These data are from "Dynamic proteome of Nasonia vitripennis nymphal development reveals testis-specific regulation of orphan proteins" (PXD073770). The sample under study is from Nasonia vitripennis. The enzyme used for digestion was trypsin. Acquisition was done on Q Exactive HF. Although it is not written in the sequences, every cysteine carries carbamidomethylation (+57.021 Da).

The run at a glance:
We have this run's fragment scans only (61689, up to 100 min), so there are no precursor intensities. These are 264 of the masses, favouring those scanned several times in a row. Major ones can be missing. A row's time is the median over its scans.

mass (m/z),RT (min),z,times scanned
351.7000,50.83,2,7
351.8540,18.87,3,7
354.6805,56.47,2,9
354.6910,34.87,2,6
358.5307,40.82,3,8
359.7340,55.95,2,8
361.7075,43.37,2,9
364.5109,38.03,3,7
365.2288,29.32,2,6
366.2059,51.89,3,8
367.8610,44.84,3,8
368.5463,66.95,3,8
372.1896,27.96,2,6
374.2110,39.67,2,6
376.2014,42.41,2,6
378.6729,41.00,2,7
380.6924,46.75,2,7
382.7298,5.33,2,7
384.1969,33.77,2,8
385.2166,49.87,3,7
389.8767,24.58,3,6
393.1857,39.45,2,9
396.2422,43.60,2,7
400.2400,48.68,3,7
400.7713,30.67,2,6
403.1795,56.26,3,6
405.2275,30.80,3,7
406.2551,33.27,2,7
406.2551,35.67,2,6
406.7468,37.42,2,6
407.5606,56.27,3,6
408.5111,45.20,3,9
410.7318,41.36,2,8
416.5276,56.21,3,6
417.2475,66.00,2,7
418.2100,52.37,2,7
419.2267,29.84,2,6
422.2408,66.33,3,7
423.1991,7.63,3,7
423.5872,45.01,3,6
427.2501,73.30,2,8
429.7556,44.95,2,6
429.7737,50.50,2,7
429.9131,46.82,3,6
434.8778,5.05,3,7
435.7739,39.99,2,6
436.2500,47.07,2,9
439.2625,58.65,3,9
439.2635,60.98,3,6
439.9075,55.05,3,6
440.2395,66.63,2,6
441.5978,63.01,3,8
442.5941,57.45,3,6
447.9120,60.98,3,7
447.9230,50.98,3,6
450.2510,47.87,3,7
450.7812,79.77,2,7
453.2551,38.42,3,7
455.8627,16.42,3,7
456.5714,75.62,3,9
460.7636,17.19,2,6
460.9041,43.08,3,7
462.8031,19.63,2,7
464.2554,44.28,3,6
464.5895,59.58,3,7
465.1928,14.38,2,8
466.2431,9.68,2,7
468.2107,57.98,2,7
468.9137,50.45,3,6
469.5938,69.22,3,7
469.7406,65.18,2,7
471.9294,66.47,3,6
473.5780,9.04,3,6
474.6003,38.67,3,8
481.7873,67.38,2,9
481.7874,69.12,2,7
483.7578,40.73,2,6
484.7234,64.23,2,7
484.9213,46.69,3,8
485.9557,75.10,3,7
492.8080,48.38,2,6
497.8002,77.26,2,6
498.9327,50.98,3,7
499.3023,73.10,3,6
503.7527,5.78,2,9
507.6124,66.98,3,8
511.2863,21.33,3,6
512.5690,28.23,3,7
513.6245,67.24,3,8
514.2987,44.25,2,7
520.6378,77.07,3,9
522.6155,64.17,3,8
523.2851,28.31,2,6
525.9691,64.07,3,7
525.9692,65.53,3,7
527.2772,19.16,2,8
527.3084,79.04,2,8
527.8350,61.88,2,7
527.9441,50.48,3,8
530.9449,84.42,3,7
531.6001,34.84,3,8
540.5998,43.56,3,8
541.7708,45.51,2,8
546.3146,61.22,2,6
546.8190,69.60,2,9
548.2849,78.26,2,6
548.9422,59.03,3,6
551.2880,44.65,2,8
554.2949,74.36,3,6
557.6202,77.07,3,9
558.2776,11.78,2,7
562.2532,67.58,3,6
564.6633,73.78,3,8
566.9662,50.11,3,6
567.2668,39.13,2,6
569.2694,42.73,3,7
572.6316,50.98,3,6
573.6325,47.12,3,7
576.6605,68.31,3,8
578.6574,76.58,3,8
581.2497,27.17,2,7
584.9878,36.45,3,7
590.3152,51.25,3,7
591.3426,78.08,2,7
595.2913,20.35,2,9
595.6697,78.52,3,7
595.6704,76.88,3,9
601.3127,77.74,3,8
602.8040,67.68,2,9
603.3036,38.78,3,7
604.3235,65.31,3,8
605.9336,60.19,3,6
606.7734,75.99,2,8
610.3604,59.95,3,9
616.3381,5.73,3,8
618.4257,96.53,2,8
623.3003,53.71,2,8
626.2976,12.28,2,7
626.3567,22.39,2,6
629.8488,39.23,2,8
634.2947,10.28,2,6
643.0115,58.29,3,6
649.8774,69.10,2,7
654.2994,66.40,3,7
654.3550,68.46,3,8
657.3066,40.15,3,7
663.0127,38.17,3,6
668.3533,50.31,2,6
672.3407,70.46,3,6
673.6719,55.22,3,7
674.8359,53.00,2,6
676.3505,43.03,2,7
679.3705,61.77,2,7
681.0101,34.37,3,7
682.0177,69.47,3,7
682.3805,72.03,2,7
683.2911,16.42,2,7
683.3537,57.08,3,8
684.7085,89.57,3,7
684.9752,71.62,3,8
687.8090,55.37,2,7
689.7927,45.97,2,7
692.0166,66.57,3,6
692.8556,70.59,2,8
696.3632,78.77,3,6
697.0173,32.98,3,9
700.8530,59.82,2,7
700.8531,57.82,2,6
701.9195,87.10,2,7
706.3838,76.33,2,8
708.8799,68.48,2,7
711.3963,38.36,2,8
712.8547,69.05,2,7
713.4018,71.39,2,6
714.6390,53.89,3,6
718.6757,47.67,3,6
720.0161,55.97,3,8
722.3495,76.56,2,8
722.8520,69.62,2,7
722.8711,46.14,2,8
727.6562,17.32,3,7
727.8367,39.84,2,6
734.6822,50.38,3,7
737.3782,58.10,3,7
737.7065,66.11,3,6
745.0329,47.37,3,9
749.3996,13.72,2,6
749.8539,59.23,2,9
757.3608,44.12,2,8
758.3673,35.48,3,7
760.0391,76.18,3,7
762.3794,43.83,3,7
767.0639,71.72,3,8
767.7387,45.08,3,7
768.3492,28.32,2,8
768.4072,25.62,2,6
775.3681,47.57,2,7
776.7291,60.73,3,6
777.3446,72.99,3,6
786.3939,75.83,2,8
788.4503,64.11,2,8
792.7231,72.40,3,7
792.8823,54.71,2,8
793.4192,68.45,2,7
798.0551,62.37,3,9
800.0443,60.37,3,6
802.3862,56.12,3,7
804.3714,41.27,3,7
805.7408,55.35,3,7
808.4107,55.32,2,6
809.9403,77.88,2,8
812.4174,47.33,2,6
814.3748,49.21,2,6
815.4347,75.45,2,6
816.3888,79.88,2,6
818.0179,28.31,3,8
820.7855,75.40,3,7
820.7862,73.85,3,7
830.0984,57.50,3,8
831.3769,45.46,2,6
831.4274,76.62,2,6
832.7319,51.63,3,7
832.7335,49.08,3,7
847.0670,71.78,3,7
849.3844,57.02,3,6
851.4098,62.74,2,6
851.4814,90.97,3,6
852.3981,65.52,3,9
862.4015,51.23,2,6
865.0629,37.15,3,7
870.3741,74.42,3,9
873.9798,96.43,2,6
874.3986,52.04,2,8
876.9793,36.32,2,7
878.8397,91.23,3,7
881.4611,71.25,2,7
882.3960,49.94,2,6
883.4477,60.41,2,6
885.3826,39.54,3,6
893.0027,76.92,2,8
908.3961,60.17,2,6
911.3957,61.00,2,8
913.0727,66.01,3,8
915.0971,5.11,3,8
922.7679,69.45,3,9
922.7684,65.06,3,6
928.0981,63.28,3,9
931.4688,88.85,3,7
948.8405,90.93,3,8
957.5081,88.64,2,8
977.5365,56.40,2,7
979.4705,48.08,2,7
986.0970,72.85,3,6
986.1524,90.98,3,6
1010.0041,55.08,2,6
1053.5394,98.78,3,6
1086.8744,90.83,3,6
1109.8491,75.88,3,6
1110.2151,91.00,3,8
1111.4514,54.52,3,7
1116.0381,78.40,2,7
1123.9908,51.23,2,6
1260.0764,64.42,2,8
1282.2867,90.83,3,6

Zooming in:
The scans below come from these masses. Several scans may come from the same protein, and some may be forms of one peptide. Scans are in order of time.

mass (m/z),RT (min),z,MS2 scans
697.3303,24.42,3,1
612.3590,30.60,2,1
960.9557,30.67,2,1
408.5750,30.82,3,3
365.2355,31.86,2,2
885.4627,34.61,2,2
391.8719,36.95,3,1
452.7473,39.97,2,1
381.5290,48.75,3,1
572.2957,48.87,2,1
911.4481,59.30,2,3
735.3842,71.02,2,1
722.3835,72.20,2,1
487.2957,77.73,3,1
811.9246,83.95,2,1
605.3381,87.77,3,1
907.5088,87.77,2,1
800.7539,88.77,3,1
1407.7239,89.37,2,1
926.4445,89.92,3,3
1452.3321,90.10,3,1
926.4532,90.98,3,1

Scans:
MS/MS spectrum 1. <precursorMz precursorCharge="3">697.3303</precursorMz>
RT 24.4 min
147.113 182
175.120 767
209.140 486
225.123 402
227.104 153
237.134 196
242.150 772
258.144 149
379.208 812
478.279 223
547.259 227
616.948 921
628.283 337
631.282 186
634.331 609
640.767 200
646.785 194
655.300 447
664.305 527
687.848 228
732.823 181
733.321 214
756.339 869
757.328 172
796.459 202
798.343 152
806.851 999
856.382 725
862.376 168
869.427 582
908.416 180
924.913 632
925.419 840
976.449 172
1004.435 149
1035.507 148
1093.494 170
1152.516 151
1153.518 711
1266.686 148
Peak identities:
mz,ion
175.120,y1
209.140,internal HV-CO
225.123,b2-NH3
237.134,internal HV
242.150,b2
379.208,b3
478.279,b4
547.259,y9^2+
616.948,y15^3+
628.283,y5
732.823,y12-NH3^2+
733.321,y12-NH3^2+ isotope
756.339,y6
798.343,y13-NH3^2+
806.851,y13^2+
856.382,y14^2+
869.427,y7
924.913,y15^2+
925.419,y15^2+ isotope
1093.494,y9
Sequence: LQHVMQMESHIQNHSDR, very strong, 99%
Protein: Importin N-terminal domain-containing protein (A0A7M7H719)

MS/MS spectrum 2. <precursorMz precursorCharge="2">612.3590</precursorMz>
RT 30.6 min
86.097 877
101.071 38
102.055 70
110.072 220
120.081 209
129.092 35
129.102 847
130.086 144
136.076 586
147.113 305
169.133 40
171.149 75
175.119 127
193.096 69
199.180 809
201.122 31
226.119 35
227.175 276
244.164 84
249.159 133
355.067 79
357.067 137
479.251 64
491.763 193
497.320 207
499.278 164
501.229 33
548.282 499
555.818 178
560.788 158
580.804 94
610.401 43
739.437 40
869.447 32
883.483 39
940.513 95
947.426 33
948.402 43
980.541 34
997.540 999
Peak identities:
mz,ion
86.097,Imm-L/I
102.055,Imm-E
129.102,y1-H2O
130.086,y1-NH3
147.113,y1
199.180,a2
227.175,b2
244.164,y2
497.320,y4
499.278,y10^2+
555.818,y11^2+
610.401,y5
739.437,y6
883.483,y8
940.513,y9
980.541,b10
997.540,y10
Sequence: IIGGGSEIPRPK, very strong, 99%
Protein: Serpin domain-containing protein (A0A7M7QN64)

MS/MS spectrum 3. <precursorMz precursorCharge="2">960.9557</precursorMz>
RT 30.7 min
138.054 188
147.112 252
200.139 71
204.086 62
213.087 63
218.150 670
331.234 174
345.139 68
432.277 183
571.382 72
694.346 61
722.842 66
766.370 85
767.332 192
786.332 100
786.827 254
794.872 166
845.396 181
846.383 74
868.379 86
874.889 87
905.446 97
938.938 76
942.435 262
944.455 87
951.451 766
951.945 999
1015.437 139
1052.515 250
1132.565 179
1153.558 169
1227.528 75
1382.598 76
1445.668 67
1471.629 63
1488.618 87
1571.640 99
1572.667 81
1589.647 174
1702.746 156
Peak identities:
mz,ion
147.112,y1
200.139,y2-H2O
213.087,b2-H2O
218.150,y2
331.234,y3
345.139,internal TEN
432.277,y4
694.346,y12^2+
722.842,y13^2+
766.370,y14^2+
767.332,b8
786.332,b15-H2O^2+
786.827,b15-NH3^2+
794.872,y15^2+
845.396,y16^2+
868.379,b9
905.446,y8
951.451,prec-H2O^2+
951.945,prec-NH3^2+
1015.437,b10
1052.515,y9
1153.558,y10
1227.528,b12-H2O
1488.618,b14
1571.640,b15-H2O
1572.667,b15-NH3
1589.647,b15
1702.746,b16
Sequence: ETTGSGPHTFTENETIAK isolated at M+1, very strong, 99%
Protein: Vacuolar protein sorting-associated protein 26 (A0A7M7T6N9)

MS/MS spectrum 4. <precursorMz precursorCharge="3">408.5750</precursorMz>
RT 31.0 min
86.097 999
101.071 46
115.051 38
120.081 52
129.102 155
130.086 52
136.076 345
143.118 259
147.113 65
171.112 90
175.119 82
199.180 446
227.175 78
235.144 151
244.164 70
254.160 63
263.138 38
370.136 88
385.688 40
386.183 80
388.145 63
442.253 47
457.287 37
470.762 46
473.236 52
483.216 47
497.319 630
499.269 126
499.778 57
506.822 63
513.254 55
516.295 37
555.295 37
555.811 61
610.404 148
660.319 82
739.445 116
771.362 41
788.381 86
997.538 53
Same neutral mass as scan 2, at another charge and at about the same time. The peaks in common include scan 2's y1, y2, y4, y5, y6, y10, y10^2+ and y11^2+.
Peak identities:
mz,ion
86.097,Imm-L/I
115.051,internal GG
129.102,y1-H2O
130.086,y1-NH3
143.118,internal IG-CO
147.113,y1
171.112,internal IG
199.180,a2
227.175,b2
244.164,y2
254.160,internal PR
442.253,y8^2+
470.762,y9^2+
497.319,y4
499.269,y10^2+
555.811,y11^2+
610.404,y5
739.445,y6
997.538,y10
Sequence: IIGGGSEIPRPK, very strong, 99%
Protein: Serpin domain-containing protein (A0A7M7QN64)

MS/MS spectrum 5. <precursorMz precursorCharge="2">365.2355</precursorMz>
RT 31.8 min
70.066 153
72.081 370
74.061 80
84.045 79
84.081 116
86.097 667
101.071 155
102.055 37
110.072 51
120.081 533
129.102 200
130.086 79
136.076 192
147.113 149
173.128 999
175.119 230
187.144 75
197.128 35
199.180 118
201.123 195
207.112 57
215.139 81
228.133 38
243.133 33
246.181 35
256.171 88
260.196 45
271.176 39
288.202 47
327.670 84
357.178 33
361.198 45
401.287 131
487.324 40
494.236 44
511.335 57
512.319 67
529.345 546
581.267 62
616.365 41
Peak identities:
mz,ion
86.097,Imm-L/I
173.128,a2
175.119,y1
201.123,b2
271.176,y2-NH3
288.202,y2
401.287,y3
512.319,y5-NH3
529.345,y5
Sequence: SLGALLR, strong, 95%
Protein: dual-specificity kinase (A0A7M7HDM7)

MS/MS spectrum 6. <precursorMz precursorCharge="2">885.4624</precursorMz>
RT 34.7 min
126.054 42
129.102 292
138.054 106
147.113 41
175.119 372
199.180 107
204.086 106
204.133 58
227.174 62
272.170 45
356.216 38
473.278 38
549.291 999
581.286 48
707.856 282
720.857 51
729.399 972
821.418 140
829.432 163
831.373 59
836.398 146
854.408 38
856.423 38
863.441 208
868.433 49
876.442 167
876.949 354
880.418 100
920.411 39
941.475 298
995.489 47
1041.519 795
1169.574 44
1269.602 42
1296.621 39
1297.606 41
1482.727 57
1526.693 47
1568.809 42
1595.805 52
Peak identities:
mz,ion
175.119,y1
199.180,a2
227.174,b2
356.216,b3
473.278,y4
549.291,y10^2+
707.856,y13^2+
729.399,y7
829.432,b7
876.442,prec-H2O^2+
876.949,prec-NH3^2+
941.475,y9
1041.519,b9
1169.574,b11
1296.621,y12-NH3
1482.727,b14
1526.693,y14-NH3
1595.805,b15
Sequence: LLETTDRPDGAQANLR, very strong, 99%
Protein: Importin N-terminal domain-containing protein (A0A7M7H719)

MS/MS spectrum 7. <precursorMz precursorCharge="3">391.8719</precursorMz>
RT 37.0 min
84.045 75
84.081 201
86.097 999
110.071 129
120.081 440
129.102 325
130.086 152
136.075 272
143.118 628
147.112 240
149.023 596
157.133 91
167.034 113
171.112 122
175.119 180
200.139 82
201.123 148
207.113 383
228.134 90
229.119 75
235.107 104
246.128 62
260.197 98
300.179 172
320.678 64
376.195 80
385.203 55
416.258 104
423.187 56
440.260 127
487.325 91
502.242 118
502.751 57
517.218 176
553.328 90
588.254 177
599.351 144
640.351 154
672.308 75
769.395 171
Peak identities:
mz,ion
84.045,Imm-E-H2O
86.097,Imm-L/I
110.071,Imm-H
120.081,Imm-F
143.118,a2
171.112,b2
175.119,y1
201.123,internal LS
207.113,internal SF-CO
235.107,internal SF
320.678,y5^2+
376.195,y6-H2O^2+
385.203,y6^2+
416.258,y3
640.351,y5
769.395,y6
Sequence: GLSFESHLQR, very strong, 99%
Protein: Dipeptidyl peptidase 9 (A0A7M7QK20)

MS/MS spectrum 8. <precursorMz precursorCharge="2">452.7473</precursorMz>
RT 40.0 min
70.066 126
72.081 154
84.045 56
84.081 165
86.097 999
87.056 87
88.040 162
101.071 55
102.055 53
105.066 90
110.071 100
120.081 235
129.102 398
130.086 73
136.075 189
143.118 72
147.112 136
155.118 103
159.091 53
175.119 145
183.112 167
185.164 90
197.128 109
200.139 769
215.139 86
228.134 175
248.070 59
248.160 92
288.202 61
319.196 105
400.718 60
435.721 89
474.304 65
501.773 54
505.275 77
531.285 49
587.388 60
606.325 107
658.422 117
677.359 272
Peak identities:
mz,ion
84.081,Imm-K-NH3
86.097,Imm-L/I
87.056,a1
129.102,y1-H2O
130.086,y1-NH3
147.112,y1
159.091,Imm-W
200.139,a2
228.134,b2
248.160,y2
319.196,y3
505.275,y4
606.325,y5
677.359,y6
Sequence: NLATWATK, very strong, 99%
Protein: Importin N-terminal domain-containing protein (A0A7M7H719)

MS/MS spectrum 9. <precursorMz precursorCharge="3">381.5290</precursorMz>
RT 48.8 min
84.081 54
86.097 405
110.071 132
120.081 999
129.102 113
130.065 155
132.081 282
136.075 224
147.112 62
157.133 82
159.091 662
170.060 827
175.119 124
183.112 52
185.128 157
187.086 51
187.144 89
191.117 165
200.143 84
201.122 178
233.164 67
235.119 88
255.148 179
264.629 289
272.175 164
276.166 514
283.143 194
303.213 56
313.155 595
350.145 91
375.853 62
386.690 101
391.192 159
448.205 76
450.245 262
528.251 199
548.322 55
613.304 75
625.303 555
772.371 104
Peak identities:
mz,ion
86.097,Imm-L/I
110.071,Imm-H
120.081,Imm-F
157.133,internal LA-CO
159.091,Imm-W
175.119,y1
185.128,internal LA
235.119,internal PH
264.629,y4^2+
272.175,a2
276.166,y2
313.155,y5^2+
350.145,internal PHD
375.853,prec-NH3^3+
386.690,y6^2+
391.192,y3
528.251,y4
625.303,y5
772.371,y6
Sequence: WLAFPHDTR, very strong, 99%
Protein: Importin N-terminal domain-containing protein (A0A7M7H719)

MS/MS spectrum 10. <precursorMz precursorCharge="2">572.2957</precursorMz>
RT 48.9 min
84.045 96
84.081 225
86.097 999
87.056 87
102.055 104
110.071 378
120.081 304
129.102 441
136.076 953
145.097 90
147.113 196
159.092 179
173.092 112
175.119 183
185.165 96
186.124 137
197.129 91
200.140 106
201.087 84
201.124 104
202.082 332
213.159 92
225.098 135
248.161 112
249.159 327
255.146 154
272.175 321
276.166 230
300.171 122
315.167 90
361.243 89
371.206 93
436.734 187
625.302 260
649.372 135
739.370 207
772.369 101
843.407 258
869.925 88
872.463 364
Peak identities:
mz,ion
86.097,Imm-L/I
110.071,Imm-H
120.081,Imm-F
159.092,Imm-W
175.119,y1
272.175,a2
276.166,y2
300.171,b2
371.206,b3
625.302,y5
772.369,y6
843.407,y7
Sequence: WLAFPHDTR isolated at M+1, very strong, 98%
Protein: Importin N-terminal domain-containing protein (A0A7M7H719)

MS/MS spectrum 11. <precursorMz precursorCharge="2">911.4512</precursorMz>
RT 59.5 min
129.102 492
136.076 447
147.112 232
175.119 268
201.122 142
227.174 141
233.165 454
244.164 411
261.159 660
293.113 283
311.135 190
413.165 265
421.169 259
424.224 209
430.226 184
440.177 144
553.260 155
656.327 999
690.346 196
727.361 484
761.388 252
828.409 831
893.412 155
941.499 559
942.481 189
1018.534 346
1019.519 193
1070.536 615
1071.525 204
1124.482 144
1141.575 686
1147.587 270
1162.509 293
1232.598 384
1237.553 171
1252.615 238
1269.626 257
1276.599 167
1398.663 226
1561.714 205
Peak identities:
mz,ion
129.102,y1-H2O
136.076,Imm-Y
147.112,y1
233.165,a2
244.164,y2
261.159,b2
293.113,internal YE
413.165,internal PEGE
421.169,internal YEQ
424.224,b3
430.226,y4
440.177,internal FYE
553.260,b4
656.327,y6
727.361,y7
828.409,y8
941.499,y9
1070.536,y10
1141.575,y11
1252.615,y12-NH3
1269.626,y12
1398.663,y13
1561.714,y14
Sequence: IFYEQAEITAPEGEPK, very strong, 99%
Protein: ATP synthase subunit gamma (100115633, A0A7M6UG97)

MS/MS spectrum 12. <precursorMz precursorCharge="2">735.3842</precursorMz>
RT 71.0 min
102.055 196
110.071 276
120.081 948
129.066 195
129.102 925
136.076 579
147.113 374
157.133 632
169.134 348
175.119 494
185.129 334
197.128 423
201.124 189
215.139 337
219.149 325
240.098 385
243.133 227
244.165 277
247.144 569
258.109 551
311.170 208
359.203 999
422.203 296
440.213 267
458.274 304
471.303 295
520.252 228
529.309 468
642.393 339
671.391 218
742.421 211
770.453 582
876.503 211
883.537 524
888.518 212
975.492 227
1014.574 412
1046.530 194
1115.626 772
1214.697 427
Peak identities: no ion series assigned
Sequence: no reliable match

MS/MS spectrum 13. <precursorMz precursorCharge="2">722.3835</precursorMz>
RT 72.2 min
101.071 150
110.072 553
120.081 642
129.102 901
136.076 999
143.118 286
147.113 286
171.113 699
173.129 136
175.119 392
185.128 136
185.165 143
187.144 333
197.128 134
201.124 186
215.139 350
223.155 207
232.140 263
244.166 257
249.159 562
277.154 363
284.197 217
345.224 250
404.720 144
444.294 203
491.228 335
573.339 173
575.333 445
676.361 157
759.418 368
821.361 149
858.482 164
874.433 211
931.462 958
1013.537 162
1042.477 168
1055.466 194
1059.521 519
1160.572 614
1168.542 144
Peak identities:
mz,ion
101.071,Imm-Q
143.118,a2
171.113,b2
175.119,y1
232.140,y2
284.197,b3
345.224,y3
444.294,y4
573.339,y5
759.418,y6
874.433,y7
931.462,y8
1059.521,y9
1160.572,y10
Sequence: VALTQGDWEVLGR, very strong, 99%
Protein: Dipeptidyl peptidase 9 (A0A7M7QK20)

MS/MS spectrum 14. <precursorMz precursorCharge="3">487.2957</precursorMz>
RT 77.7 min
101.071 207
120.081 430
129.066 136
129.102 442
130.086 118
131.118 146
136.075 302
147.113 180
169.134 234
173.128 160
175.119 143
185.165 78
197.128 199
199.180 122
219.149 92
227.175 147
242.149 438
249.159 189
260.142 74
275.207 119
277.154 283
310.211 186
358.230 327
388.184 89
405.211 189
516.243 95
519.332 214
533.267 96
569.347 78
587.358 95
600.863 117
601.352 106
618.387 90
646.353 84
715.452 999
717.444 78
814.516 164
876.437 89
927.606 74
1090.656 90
Peak identities:
mz,ion
101.071,a2
129.066,b2
129.102,y1-H2O
130.086,y1-NH3
136.075,Imm-Y
147.113,y1
169.134,internal VP-CO
197.128,internal VP
242.149,b3
249.159,internal YL-CO
260.142,internal MK
275.207,y2
277.154,internal YL
310.211,internal LVP
358.230,y6^2+
405.211,internal LQY
516.243,b5-NH3
519.332,y4
533.267,b5
569.347,internal PVLMK
601.352,y10-NH3^2+
646.353,b6
715.452,y6
814.516,y7
927.606,y8
1090.656,y9
Sequence: GALQYLVPVLMKK, very strong, 99%
Protein: Importin N-terminal domain-containing protein (A0A7M7H719)

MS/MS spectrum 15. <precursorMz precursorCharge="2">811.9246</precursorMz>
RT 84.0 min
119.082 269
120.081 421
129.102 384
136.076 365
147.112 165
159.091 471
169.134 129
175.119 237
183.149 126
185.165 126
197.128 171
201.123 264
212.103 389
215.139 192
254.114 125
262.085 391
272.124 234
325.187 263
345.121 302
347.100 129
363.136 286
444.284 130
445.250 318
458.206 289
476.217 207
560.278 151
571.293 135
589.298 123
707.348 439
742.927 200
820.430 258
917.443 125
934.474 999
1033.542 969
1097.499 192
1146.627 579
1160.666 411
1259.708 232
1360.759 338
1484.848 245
Peak identities: no ion series assigned
Sequence: no reliable match

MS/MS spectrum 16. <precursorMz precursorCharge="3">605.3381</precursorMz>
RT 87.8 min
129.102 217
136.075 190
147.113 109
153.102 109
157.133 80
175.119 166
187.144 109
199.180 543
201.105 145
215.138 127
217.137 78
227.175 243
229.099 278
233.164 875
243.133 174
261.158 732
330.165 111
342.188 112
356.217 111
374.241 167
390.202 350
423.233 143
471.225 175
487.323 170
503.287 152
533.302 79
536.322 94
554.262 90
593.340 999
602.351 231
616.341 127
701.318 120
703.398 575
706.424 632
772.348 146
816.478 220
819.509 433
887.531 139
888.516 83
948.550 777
Peak identities:
mz,ion
129.102,y1-H2O
147.113,y1
199.180,a2
227.175,b2
261.158,y2
330.165,internal LTD
374.241,y3
471.225,internal PMIE
487.323,y4
602.351,y5
701.318,internal PMIETE
703.398,y6
816.478,y7
887.531,y8
Sequence: LLPMIETEALTDLLNK, very strong, 99%
Protein: Importin N-terminal domain-containing protein (A0A7M7H719)

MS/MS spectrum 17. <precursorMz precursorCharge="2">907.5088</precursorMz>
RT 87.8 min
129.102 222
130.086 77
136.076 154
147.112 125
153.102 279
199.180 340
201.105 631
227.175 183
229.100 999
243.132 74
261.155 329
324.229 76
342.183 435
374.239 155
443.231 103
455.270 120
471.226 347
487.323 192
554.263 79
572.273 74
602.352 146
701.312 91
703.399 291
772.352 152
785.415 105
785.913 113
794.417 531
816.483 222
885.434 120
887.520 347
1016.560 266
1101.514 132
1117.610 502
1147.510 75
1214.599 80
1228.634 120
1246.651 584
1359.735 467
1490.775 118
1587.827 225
Same neutral mass as scan 16, in a different charge state and at about the same time. Shared peaks include that scan's y1, y2, y3, y4, y5, y6, y7 and y8.
Peak identities:
mz,ion
129.102,y1-H2O
130.086,y1-NH3
147.112,y1
199.180,a2
201.105,internal PM-CO
227.175,b2
229.100,internal PM
243.132,internal IE
261.155,y2
324.229,b3
342.183,internal LPM
374.239,y3
455.270,b4
471.226,internal PMIE
487.323,y4
572.273,internal PMIET
602.352,y5
701.312,internal PMIETE
703.399,y6
785.415,y14-H2O^2+
785.913,y14-H2O^2+ isotope
794.417,y14^2+
816.483,y7
887.520,y8
1016.560,y9
1117.610,y10
1228.634,y11-H2O
1246.651,y11
1359.735,y12
1490.775,y13
1587.827,y14
Sequence: LLPMIETEALTDLLNK, strong, 90%
Protein: Importin N-terminal domain-containing protein (A0A7M7H719)

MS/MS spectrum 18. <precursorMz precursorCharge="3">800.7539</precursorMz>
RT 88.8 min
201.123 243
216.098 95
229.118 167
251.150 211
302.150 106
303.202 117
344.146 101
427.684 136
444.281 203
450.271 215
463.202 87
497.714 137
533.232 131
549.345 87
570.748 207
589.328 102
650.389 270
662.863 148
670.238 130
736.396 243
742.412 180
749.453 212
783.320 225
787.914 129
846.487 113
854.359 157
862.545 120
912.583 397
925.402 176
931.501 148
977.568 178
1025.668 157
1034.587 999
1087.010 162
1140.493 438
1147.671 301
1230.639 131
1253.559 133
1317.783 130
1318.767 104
Peak identities:
mz,ion
201.123,internal VT
216.098,internal SAG
229.118,internal DL
303.202,y3
427.684,b8^2+
450.271,y4
463.202,b9^2+
497.714,b10-H2O^2+
533.232,b11-H2O^2+
549.345,y5
570.748,b12^2+
650.389,y6
670.238,b6
749.453,y7
783.320,b7
854.359,b8
862.545,y8
925.402,b9
977.568,y9
1034.587,y10
1140.493,b12
1147.671,y11
1253.559,b13
1317.783,y13
Sequence: EHSDSNIAASAGLLGDLVTVFGVK, very strong, 99%
Protein: Importin N-terminal domain-containing protein (A0A7M7H719)

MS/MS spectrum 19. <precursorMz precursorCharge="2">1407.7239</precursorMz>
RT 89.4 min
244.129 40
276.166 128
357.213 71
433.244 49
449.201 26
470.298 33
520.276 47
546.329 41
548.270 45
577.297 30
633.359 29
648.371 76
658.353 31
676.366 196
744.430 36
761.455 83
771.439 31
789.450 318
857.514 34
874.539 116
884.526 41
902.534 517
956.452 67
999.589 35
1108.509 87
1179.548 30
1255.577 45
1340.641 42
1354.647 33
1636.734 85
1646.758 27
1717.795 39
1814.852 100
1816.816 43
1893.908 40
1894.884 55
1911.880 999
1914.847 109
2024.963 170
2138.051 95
Peak identities: no ion series assigned
Sequence: unknown

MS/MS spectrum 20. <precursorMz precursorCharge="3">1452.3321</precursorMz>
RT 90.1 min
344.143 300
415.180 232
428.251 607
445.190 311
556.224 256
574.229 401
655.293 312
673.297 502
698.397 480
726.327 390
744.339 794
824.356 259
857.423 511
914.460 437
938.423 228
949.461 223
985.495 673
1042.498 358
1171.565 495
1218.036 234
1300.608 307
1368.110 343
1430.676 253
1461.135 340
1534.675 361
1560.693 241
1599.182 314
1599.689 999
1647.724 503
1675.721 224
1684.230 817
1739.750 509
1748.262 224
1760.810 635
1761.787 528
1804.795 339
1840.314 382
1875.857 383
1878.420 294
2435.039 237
Peak identities:
mz,ion
344.143,internal DEV
415.180,internal DEVA
428.251,y4
445.190,b4
556.224,b5-H2O
574.229,b5
655.293,b6-H2O
673.297,b6
698.397,y7
726.327,b7-H2O
744.339,b7
824.356,y16^2+
857.423,b8
914.460,y9
938.423,y18^2+
985.495,b9
1042.498,b10
1171.565,y12
1218.036,y23^2+
1300.608,y13
1368.110,y26^2+
1461.135,y27^2+
1534.675,y28^2+
1560.693,y15
1599.182,y29^2+
1599.689,y29^2+ isotope
1647.724,y16
1675.721,y31-NH3^2+
1684.230,y31^2+
1739.750,y32-NH3^2+
1748.262,y32^2+
1760.810,y17
1804.795,y33^2+
1840.314,y34^2+
1875.857,y18
2435.039,y23
Sequence: SEIDEVALQGIEFWSNVSDEEVDLSMEEGEASEGGRPPSK isolated at M+3, very strong, 99%
Protein: Importin N-terminal domain-containing protein (A0A7M7H719)

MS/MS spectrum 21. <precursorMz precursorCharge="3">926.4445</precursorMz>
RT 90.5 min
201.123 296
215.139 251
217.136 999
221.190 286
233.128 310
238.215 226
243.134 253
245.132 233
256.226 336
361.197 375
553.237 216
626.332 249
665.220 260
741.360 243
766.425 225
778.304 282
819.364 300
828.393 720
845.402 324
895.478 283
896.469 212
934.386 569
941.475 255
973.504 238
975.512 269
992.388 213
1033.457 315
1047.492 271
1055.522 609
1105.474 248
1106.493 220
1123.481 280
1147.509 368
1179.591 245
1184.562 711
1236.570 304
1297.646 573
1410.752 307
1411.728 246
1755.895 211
Peak identities:
mz,ion
217.136,a2
245.132,b2
626.332,y5
665.220,internal PYCDE
741.360,y6
778.304,internal PYCDEI
828.393,y7
941.475,y8
1055.522,y9
1184.562,y10
1297.646,y11
1755.895,y15
Sequence: MIPYCDEIMTLLLENLSDNTVHR, strong, 90%
Protein: Importin N-terminal domain-containing protein (A0A7M7H719)

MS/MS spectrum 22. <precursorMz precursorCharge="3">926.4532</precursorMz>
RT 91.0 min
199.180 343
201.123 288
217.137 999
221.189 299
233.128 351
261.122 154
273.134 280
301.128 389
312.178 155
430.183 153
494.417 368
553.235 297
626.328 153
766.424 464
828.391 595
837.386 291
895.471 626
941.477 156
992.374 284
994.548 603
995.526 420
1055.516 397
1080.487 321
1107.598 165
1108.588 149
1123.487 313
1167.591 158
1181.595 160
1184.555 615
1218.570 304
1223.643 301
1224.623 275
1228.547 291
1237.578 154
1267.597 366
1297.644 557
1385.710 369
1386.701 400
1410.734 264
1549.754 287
Same precursor as scan 21 and at about the same time. The peaks in common include that scan's y5, y7, y8, y9, y10 and y11.
Peak identities:
mz,ion
217.137,a2
312.178,y2
626.328,y5
828.391,y7
941.477,y8
1055.516,y9
1184.555,y10
1218.570,y20^2+
1297.644,y11
1410.734,y12
Sequence: MIPYCDEIMTLLLENLSDNTVHR, strong, 90%
Protein: Importin N-terminal domain-containing protein (A0A7M7H719)

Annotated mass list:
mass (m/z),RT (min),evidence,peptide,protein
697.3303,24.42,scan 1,LQHVMQMESHIQNHSDR,Importin N-terminal domain-containing protein (A0A7M7H719)
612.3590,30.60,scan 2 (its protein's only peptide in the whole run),IIGGGSEIPRPK,Serpin domain-containing protein (A0A7M7QN64) (rests on one peptide)
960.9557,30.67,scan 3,ETTGSGPHTFTENETIAK isolated at M+1,Vacuolar protein sorting-associated protein 26 (A0A7M7T6N9)
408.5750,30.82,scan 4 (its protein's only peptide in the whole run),IIGGGSEIPRPK,Serpin domain-containing protein (A0A7M7QN64) (rests on one peptide)
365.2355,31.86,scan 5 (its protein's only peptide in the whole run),SLGALLR,dual-specificity kinase (A0A7M7HDM7) (rests on one peptide)
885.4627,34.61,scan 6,LLETTDRPDGAQANLR,Importin N-terminal domain-containing protein (A0A7M7H719)
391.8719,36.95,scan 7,GLSFESHLQR,Dipeptidyl peptidase 9 (A0A7M7QK20)
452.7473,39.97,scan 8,NLATWATK,Importin N-terminal domain-containing protein (A0A7M7H719)
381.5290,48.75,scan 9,WLAFPHDTR,Importin N-terminal domain-containing protein (A0A7M7H719)
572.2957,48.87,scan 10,WLAFPHDTR isolated at M+1,Importin N-terminal domain-containing protein (A0A7M7H719)
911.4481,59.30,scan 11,IFYEQAEITAPEGEPK,ATP synthase subunit gamma (A0A7M6UG97)
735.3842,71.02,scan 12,not assigned,-
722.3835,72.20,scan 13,VALTQGDWEVLGR,Dipeptidyl peptidase 9 (A0A7M7QK20)
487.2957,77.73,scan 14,GALQYLVPVLMKK,Importin N-terminal domain-containing protein (A0A7M7H719)
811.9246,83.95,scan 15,not assigned,-
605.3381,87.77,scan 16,LLPMIETEALTDLLNK,Importin N-terminal domain-containing protein (A0A7M7H719)
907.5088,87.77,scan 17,LLPMIETEALTDLLNK,Importin N-terminal domain-containing protein (A0A7M7H719)
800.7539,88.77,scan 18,EHSDSNIAASAGLLGDLVTVFGVK,Importin N-terminal domain-containing protein (A0A7M7H719)
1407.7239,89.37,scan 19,not assigned,-
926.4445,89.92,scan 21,MIPYCDEIMTLLLENLSDNTVHR,Importin N-terminal domain-containing protein (A0A7M7H719)
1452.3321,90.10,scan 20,SEIDEVALQGIEFWSNVSDEEVDLSMEEGEASEGGRPPSK isolated at M+3,Importin N-terminal domain-containing protein (A0A7M7H719)
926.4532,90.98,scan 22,MIPYCDEIMTLLLENLSDNTVHR,Importin N-terminal domain-containing protein (A0A7M7H719)

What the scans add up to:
- Scans 1, 6, 8, 9, 10, 14, 16, 17, 18, 20, 21 and 22: 9 peptides of Importin N-terminal domain-containing protein (A0A7M7H719). These scans cover residues 85-93, 275-314, 322-334, 515-530, 563-579, 691-713, 815-854 and 865-872 of its 887 residues.
- Scans 7 and 13: 2 peptides of Dipeptidyl peptidase 9 (A0A7M7QK20). These scans cover residues 486-498 and 683-692 of its 860 residues.